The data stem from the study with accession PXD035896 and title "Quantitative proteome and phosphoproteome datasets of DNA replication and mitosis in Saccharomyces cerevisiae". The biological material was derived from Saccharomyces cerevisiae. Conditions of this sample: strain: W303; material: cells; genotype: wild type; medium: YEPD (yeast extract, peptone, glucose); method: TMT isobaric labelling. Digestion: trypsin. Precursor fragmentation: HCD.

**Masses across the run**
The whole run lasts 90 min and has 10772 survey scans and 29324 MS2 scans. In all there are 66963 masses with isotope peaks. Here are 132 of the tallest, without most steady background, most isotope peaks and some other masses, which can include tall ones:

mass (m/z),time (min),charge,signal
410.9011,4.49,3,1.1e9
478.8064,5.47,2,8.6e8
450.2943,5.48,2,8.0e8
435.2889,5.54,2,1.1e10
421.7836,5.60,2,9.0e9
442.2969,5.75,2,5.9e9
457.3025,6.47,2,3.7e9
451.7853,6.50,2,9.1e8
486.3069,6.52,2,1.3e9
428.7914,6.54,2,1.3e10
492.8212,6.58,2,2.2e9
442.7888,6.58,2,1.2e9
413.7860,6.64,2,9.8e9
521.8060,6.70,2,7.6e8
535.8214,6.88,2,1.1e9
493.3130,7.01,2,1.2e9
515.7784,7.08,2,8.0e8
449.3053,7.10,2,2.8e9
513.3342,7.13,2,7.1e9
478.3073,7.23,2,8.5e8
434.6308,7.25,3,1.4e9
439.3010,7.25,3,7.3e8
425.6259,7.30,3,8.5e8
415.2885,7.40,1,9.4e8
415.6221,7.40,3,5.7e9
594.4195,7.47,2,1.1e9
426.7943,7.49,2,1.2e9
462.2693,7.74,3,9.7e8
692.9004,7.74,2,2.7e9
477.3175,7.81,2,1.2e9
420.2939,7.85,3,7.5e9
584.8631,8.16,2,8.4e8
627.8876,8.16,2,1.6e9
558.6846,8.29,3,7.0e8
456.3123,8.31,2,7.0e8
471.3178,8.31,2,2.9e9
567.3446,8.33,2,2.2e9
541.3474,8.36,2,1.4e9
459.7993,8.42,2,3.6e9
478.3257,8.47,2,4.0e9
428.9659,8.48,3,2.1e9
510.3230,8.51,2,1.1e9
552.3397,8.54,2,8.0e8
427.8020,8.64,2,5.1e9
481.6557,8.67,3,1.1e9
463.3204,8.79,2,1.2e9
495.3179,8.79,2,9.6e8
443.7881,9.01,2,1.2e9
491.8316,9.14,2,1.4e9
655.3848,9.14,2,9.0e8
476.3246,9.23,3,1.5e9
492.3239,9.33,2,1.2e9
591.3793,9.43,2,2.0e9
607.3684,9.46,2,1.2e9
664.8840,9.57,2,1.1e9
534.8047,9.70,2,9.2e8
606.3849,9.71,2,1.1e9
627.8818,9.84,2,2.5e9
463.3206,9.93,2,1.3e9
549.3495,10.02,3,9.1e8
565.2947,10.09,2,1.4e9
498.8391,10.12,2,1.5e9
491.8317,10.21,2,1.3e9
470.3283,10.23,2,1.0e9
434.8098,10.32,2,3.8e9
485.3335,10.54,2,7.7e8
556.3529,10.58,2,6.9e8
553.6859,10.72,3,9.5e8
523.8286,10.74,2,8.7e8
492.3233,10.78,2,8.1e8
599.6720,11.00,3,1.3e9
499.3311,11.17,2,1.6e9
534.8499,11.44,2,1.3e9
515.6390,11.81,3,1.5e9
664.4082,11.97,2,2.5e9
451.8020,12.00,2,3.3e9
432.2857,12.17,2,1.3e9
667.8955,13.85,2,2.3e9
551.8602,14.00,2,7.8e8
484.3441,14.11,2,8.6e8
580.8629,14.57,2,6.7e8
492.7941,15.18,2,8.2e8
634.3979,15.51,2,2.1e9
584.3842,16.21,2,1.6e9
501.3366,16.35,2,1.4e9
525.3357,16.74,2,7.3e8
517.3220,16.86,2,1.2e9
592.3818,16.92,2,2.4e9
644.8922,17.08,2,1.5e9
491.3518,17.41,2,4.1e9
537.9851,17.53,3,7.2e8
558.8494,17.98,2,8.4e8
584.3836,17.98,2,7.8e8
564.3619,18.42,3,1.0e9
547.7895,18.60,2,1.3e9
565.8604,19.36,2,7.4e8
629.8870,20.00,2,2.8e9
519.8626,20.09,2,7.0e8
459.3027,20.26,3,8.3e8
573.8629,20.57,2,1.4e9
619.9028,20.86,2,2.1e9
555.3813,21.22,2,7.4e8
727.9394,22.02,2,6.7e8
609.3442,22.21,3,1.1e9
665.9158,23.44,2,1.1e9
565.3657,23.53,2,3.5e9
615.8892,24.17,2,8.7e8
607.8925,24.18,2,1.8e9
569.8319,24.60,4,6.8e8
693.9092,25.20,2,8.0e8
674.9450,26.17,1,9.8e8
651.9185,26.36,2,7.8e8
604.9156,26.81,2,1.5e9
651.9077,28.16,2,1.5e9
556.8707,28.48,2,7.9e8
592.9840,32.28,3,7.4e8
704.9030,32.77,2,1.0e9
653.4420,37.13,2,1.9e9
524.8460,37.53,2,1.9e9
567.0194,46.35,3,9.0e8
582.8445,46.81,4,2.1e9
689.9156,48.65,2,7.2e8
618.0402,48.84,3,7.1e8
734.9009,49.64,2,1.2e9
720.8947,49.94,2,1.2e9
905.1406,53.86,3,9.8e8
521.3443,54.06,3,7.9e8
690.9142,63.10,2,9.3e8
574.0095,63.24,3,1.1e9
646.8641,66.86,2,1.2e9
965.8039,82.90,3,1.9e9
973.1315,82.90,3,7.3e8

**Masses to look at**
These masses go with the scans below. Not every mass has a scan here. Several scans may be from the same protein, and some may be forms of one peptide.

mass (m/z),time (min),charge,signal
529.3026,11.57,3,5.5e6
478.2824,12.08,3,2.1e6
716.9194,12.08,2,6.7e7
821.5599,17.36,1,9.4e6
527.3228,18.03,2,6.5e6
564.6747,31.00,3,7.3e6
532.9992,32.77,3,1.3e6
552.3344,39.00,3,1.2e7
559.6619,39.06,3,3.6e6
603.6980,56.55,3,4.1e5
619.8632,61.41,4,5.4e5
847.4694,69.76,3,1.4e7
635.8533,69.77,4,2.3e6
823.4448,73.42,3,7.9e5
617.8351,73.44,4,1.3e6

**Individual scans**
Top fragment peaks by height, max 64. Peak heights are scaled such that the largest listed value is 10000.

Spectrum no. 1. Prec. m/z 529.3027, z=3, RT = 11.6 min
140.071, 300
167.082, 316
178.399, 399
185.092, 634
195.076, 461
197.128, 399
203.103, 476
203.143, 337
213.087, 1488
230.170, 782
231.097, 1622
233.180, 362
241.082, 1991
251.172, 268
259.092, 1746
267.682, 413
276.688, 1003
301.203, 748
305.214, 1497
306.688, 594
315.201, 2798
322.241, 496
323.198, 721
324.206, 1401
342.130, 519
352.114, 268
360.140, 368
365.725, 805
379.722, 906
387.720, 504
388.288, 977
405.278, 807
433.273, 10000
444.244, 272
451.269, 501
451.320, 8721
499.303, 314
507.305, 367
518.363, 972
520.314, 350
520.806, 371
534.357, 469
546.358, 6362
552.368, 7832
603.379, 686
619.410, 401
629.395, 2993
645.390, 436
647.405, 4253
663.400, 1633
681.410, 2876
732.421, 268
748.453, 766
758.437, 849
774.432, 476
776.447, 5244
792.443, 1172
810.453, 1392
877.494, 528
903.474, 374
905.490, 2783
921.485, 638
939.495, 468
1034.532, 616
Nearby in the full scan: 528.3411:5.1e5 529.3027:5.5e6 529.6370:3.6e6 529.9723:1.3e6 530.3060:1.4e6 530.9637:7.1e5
Suggested sequence: (tmtpro)-QLTEEETK(tmtpro)
Reliability: 0.99
Alternative assignments: none found
Source protein: 60S ribosome subunit biogenesis protein NIP7 (NIP7, Q08962)
Matched peaks: 451.320: y1+ | 552.368: y2+ | 276.688: y2++ | 681.410: y3+ | 810.453: y4+ | 939.495: y5+ | 433.273: b1+ | 546.358: b2+ | 647.405: b3+ | 776.447: b4+ | 905.490: b5+ | 1034.532: b6+ | 534.357: y2-H2O+ | 267.682: y2-H2O++ | 663.400: y3-H2O+ | 792.443: y4-H2O+ | 921.485: y5-H2O+ | 629.395: b3-H2O+ | 758.437: b4-H2O+ | 405.278: a1+ | 518.363: a2+ | 619.410: a3+ | 748.453: a4+ | 877.494: a5+ | 203.103: internal TE-CO | 213.087: internal TE-H2O | 231.097: internal TE | 241.082: internal EE-H2O | 259.092: internal EE | 342.130: internal TEE-H2O | 360.140: internal TEE | 305.214: tag ion

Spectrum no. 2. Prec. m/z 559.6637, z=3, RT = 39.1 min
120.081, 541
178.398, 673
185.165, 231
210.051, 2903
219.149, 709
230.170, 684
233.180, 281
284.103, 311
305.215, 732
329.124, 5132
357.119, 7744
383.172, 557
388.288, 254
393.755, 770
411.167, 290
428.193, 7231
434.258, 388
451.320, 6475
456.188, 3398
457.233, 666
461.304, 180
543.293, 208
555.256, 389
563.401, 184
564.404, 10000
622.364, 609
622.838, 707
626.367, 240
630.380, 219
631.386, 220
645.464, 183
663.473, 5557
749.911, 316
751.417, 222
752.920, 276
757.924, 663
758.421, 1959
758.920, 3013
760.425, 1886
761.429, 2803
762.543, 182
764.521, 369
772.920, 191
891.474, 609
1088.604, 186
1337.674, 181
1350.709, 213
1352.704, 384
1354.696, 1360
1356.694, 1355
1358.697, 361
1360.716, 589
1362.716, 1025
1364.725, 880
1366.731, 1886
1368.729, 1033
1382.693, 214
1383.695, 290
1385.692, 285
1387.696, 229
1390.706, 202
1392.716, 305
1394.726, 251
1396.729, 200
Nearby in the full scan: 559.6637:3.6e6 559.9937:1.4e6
Suggested sequence: unknown

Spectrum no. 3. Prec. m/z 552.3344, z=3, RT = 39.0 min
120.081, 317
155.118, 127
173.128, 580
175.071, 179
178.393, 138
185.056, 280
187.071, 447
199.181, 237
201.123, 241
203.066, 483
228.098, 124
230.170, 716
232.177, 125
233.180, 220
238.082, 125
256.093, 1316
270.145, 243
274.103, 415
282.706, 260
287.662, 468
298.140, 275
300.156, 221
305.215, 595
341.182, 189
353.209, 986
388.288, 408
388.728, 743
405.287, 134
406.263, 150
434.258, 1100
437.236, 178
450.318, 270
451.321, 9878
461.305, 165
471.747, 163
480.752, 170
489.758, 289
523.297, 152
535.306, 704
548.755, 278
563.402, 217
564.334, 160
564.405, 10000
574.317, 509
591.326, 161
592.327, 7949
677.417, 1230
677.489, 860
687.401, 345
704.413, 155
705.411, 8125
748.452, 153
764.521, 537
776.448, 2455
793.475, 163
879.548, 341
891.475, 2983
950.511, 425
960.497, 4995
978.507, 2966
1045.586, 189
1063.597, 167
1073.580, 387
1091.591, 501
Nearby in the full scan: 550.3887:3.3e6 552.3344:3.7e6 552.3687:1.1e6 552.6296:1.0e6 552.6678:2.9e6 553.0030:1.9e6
Suggested sequence: (tmtpro)-ETGLADSLLK(tmtpro)
Reliability: 0.99
Alternative assignments: none found
Source protein: Gamma-glutamyl phosphate reductase (PRO2, P54885)
Matched peaks: 451.321: y1+ | 564.405: y2+ | 282.706: y2++ | 677.489: y3+ | 764.521: y4+ | 879.548: y5+ | 434.258: b1+ | 535.306: b2+ | 592.327: b3+ | 705.411: b4+ | 776.448: b5+ | 891.475: b6+ | 978.507: b7+ | 1091.591: b8+ | 574.317: b3-H2O+ | 687.401: b4-H2O+ | 960.497: b7-H2O+ | 1073.580: b8-H2O+ | 406.263: a1+ | 564.334: a3+ | 677.417: a4+ | 748.452: a5+ | 950.511: a7+ | 1063.597: a8+ | 173.128: internal SL-CO | 175.071: internal DS-CO | 185.056: internal DS-H2O | 187.071: internal AD | 201.123: internal SL | 203.066: internal DS | 256.093: internal ADS-H2O | 274.103: internal ADS | 300.156: internal LAD | 305.215: tag ion

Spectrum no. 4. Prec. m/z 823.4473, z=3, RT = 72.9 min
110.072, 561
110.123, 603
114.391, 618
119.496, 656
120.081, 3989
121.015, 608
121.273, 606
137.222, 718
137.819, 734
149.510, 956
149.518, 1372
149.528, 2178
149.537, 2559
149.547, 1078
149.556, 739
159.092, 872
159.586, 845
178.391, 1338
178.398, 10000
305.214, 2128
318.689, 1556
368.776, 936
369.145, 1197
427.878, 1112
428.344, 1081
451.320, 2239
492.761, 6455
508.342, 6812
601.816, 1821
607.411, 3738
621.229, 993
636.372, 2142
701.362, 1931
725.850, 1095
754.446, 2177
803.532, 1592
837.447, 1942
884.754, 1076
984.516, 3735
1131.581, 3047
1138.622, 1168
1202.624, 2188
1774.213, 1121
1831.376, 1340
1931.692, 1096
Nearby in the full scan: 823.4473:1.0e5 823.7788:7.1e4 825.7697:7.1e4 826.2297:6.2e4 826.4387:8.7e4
Suggested sequence: (tmtpro)-M(ox)LASNFFAQAEALM(ox)VGK(tmtpro)
Reliability: 0.99
Alternative assignments: none found
Source protein: Glucose-6-phosphate isomerase (PGI1, P12709)
Matched peaks: 451.320: y1+ | 508.342: y2+ | 607.411: y3+ | 754.446: y4+ | 636.372: b3+ | 837.447: b5+ | 984.516: b6+ | 1131.581: b7+ | 1202.624: b8+ | 803.532: y5-CH4SO+ | 1138.622: b8-CH4SO+ | 120.081: imm(F) | 305.214: tag ion

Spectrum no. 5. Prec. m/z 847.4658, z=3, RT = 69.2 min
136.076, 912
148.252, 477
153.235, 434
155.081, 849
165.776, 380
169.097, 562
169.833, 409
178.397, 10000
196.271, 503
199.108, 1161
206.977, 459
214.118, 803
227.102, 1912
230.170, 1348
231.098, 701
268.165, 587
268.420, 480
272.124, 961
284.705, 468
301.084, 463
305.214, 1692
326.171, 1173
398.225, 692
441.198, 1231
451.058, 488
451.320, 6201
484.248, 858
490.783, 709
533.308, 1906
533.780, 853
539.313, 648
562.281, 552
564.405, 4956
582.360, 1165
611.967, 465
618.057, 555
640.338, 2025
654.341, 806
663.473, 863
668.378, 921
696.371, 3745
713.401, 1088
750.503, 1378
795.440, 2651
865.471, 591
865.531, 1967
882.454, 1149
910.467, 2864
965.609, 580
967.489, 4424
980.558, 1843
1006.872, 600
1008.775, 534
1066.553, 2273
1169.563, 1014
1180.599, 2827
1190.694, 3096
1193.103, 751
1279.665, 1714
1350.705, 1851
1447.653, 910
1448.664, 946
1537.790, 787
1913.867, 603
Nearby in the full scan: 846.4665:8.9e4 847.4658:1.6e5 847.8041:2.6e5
Suggested sequence: (tmtpro)-PMYVDGVNVAPEVDSVLK(tmtpro)
Reliability: 0.99
Alternative assignments: none found
Source protein: Glucose-6-phosphate isomerase (PGI1, P12709)
Matched peaks: 451.320: y1+ | 564.405: y2+ | 663.473: y3+ | 750.503: y4+ | 865.531: y5+ | 1190.694: y8+ | 533.308: b2+ | 696.371: b3+ | 795.440: b4+ | 910.467: b5+ | 967.489: b6+ | 1066.553: b7+ | 1180.599: b8+ | 1279.665: b9+ | 1350.705: b10+ | 668.378: a3+ | 169.097: internal AP | 199.108: internal PE-CO | 214.118: internal VN | 227.102: internal PE | 268.165: internal VAP | 272.124: internal VDG | 326.171: internal PEV | 441.198: internal PEVD | 136.076: imm(Y) | 305.214: tag ion

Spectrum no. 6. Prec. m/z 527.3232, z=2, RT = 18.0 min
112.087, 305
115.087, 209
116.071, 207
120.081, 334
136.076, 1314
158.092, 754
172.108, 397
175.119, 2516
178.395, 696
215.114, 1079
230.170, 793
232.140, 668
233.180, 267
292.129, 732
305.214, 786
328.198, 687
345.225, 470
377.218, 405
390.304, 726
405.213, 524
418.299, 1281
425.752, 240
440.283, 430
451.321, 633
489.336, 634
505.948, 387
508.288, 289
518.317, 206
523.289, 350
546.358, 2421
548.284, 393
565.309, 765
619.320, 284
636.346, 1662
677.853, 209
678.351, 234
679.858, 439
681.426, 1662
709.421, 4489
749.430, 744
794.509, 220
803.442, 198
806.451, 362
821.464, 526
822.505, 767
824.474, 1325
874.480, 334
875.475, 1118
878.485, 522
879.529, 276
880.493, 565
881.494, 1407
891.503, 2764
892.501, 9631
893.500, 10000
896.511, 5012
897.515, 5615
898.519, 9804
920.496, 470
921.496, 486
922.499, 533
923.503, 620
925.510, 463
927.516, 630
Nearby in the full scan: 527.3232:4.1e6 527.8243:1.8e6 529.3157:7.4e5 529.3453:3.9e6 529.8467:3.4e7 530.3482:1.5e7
Suggested sequence: (tmtpro)-LAGYIGR
Reliability: 0.99
Alternative assignments: none found
Source protein: 60S ribosome subunit biogenesis protein NIP7 (NIP7, Q08962)
Matched peaks: 175.119: y1+ | 232.140: y2+ | 345.225: y3+ | 508.288: y4+ | 565.309: y5+ | 636.346: y6+ | 418.299: b1+ | 489.336: b2+ | 546.358: b3+ | 709.421: b4+ | 822.505: b5+ | 879.529: b6+ | 158.092: y1-NH3+ | 215.114: y2-NH3+ | 328.198: y3-NH3+ | 548.284: y5-NH3+ | 619.320: y6-NH3+ | 390.304: a1+ | 681.426: a4+ | 794.509: a5+ | 518.317: prec-H2O++ | 292.129: internal AGY | 405.213: internal AGYI | 112.087: imm(R-NH3) | 136.076: imm(Y) | 305.214: tag ion

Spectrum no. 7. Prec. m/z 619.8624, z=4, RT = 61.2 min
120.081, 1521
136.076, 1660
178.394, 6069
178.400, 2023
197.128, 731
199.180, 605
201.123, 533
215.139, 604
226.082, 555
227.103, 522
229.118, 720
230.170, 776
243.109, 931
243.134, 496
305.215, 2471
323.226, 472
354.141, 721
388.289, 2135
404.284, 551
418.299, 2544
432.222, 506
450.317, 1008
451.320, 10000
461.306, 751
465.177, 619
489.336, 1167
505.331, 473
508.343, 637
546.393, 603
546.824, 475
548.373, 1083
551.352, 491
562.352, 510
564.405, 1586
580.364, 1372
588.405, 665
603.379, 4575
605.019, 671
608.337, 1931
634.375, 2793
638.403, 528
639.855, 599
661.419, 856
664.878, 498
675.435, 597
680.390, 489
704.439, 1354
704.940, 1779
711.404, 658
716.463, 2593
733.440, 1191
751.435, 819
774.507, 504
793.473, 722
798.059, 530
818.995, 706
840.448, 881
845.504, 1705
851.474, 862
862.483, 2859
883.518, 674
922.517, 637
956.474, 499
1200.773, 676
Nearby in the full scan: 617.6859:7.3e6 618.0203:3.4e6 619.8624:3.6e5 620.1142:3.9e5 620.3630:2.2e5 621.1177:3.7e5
Suggested sequence: (tmtpro)-IANIEQNQLLLEDNLK(tmtpro)
Reliability: 0.99
Alternative assignments: none found
Source protein: Mitochondrial division protein 1 (MDV1, P47025)
Matched peaks: 451.320: y1+ | 564.405: y2+ | 793.473: y4+ | 922.517: y5+ | 418.299: b1+ | 489.336: b2+ | 603.379: b3+ | 716.463: b4+ | 845.504: b5+ | 546.393: y2-H2O+ | 661.419: y3-NH3+ | 305.215: tag ion

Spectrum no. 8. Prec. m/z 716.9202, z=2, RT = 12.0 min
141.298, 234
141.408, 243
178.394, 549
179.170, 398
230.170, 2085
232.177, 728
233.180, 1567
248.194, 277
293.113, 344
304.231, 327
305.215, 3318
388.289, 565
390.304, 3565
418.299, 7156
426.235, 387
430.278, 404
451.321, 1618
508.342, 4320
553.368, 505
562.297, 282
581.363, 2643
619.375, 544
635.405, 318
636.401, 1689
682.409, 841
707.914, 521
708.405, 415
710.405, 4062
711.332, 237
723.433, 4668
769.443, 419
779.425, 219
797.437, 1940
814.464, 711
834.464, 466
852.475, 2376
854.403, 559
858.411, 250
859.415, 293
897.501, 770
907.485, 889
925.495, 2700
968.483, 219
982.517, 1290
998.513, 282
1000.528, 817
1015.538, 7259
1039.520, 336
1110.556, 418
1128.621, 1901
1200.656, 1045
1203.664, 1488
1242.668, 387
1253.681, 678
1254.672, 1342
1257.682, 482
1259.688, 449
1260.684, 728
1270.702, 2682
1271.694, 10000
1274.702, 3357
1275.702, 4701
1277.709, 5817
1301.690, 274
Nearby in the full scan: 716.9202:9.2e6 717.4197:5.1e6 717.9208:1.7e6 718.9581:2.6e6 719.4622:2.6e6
Suggested sequence: (tmtpro)-IYESQGK(tmtpro)
Reliability: 0.99
Alternative assignments: none found
Source protein: Glucose-6-phosphate isomerase (PGI1, P12709)
Matched peaks: 451.321: y1+ | 508.342: y2+ | 636.401: y3+ | 723.433: y4+ | 852.475: y5+ | 1015.538: y6+ | 418.299: b1+ | 581.363: b2+ | 710.405: b3+ | 797.437: b4+ | 925.495: b5+ | 982.517: b6+ | 619.375: y3-NH3+ | 834.464: y5-H2O+ | 998.513: y6-NH3+ | 779.425: b4-H2O+ | 907.485: b5-H2O+ | 390.304: a1+ | 553.368: a2+ | 682.409: a3+ | 769.443: a4+ | 897.501: a5+ | 707.914: prec-H2O++ | 708.405: prec-NH3++ | 293.113: internal YE | 305.215: tag ion

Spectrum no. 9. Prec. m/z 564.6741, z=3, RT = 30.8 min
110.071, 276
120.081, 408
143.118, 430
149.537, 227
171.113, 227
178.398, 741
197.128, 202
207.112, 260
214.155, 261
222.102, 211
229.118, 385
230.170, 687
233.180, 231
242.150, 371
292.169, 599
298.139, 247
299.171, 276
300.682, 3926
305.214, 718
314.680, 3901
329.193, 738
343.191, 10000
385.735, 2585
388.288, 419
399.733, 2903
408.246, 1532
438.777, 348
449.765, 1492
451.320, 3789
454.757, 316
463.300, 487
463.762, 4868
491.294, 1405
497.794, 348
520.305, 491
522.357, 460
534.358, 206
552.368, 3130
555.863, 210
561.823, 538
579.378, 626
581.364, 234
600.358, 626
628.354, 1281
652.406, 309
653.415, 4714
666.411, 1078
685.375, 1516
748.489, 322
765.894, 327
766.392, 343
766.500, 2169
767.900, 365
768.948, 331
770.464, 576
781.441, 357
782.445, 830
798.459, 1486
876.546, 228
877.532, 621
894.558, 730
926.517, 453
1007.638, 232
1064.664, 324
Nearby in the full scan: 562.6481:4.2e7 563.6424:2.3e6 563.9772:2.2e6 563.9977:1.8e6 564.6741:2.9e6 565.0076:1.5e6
Suggested sequence: (tmtpro)-WHGLQLTTK(tmtpro)
Reliability: 0.99
Alternative assignments: none found
Source protein: BolA-like protein 3 (BOL3, P39724)
Matched peaks: 451.320: y1+ | 552.368: y2+ | 653.415: y3+ | 766.500: y4+ | 894.558: y5+ | 1007.638: y6+ | 1064.664: y7+ | 491.294: b1+ | 628.354: b2+ | 314.680: b2++ | 685.375: b3+ | 343.191: b3++ | 798.459: b4+ | 399.733: b4++ | 926.517: b5+ | 463.762: b5++ | 520.305: b6++ | 534.358: y2-H2O+ | 748.489: y4-H2O+ | 876.546: y5-H2O+ | 877.532: y5-NH3+ | 438.777: y5-H2O++ | 454.757: b5-H2O++ | 561.823: b7-H2O++ | 463.300: a1+ | 600.358: a2+ | 770.464: a4+ | 143.118: internal GL-CO | 171.113: internal GL | 214.155: internal LQ-CO | 242.150: internal LQ | 299.171: internal GLQ | 110.071: imm(H) | 305.214: tag ion

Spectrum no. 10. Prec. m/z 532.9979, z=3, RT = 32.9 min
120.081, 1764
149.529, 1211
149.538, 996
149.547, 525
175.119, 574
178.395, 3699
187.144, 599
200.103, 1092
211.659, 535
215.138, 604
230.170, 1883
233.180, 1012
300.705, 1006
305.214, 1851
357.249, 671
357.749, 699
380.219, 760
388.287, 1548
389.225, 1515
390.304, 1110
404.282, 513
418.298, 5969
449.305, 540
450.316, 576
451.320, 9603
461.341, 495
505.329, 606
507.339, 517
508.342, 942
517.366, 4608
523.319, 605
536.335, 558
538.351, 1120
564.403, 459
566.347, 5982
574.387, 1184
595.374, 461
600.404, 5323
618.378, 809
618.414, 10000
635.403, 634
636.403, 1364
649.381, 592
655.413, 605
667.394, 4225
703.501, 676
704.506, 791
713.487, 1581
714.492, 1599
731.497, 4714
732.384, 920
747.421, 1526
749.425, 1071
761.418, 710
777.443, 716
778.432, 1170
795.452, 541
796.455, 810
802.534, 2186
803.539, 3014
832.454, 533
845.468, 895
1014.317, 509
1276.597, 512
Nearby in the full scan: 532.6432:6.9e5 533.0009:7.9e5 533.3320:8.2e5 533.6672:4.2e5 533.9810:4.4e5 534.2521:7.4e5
Suggested sequence: (tmtpro)-LVTLAQTDK(tmtpro)
Reliability: 0.99
Alternative assignments: none found
Source protein: Ribosome assembly factor MRT4 (MRT4, P33201)
Matched peaks: 451.320: y1+ | 566.347: y2+ | 667.394: y3+ | 795.452: y4+ | 418.298: b1+ | 517.366: b2+ | 618.414: b3+ | 731.497: b4+ | 802.534: b5+ | 649.381: y3-H2O+ | 777.443: y4-H2O+ | 778.432: y4-NH3+ | 389.225: y4-H2O++ | 600.404: b3-H2O+ | 713.487: b4-H2O+ | 390.304: a1+ | 703.501: a4+ | 187.144: internal TL-CO | 200.103: internal AQ | 215.138: internal TL | 305.214: tag ion

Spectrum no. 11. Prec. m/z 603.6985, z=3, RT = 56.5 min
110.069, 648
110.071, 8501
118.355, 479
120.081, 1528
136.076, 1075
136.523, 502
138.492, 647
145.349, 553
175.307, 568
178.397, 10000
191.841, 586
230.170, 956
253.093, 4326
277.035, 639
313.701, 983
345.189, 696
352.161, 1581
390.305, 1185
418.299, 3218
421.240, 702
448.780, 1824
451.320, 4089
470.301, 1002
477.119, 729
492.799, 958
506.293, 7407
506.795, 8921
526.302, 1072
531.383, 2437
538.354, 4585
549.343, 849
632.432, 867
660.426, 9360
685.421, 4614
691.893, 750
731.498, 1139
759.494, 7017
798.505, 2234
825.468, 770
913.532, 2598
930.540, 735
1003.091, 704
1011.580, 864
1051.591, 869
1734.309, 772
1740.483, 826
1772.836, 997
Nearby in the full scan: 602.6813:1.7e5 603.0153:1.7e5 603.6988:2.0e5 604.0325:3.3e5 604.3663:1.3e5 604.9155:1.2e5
Suggested sequence: (tmtpro)-LLEVHDIFSK(tmtpro)
Reliability: 0.99
Alternative assignments: none found
Source protein: Cell division control protein 53 (CDC53, Q12018)
Matched peaks: 451.320: y1+ | 538.354: y2+ | 685.421: y3+ | 798.505: y4+ | 913.532: y5+ | 418.299: b1+ | 531.383: b2+ | 660.426: b3+ | 759.494: b4+ | 448.780: b5++ | 1011.580: b6+ | 506.293: b6++ | 390.305: a1+ | 632.432: a3+ | 731.498: a4+ | 253.093: internal HD | 352.161: internal VHD | 110.071: imm(H) | 120.081: imm(F) | 506.795: b6++ iso1

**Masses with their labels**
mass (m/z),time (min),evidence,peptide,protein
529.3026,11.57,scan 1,(tmtpro)-QLTEEETK(tmtpro),NIP7
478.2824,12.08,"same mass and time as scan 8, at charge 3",(tmtpro)-IYESQGK(tmtpro),PGI1
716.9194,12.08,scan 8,(tmtpro)-IYESQGK(tmtpro),PGI1
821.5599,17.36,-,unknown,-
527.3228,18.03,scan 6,(tmtpro)-LAGYIGR,NIP7
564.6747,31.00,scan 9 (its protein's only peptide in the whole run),(tmtpro)-WHGLQLTTK(tmtpro),BOL3 (rests on one peptide)
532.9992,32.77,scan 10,(tmtpro)-LVTLAQTDK(tmtpro),MRT4
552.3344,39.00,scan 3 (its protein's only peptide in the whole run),(tmtpro)-ETGLADSLLK(tmtpro),PRO2 (rests on one peptide)
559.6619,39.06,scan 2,unknown,-
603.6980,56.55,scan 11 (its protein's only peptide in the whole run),(tmtpro)-LLEVHDIFSK(tmtpro),CDC53 (rests on one peptide)
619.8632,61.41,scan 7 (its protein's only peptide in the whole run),(tmtpro)-IANIEQNQLLLEDNLK(tmtpro),MDV1 (rests on one peptide)
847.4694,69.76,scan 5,(tmtpro)-PMYVDGVNVAPEVDSVLK(tmtpro),PGI1
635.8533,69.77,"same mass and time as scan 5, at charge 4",(tmtpro)-PMYVDGVNVAPEVDSVLK(tmtpro),PGI1
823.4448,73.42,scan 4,(tmtpro)-M(ox)LASNFFAQAEALM(ox)VGK(tmtpro),PGI1
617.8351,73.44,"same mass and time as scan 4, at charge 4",(tmtpro)-M(ox)LASNFFAQAEALM(ox)VGK(tmtpro),PGI1

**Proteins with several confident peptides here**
- Scans 1 and 6: 2 peptides of 60S ribosome subunit biogenesis protein NIP7 (NIP7, Q08962). These scans cover residues 3-10 and 16-22 of its 181 residues.
- Scans 4, 5 and 8: 3 peptides of Glucose-6-phosphate isomerase (PGI1, P12709). These scans cover residues 24-30, 119-136 and 433-449 of its 554 residues.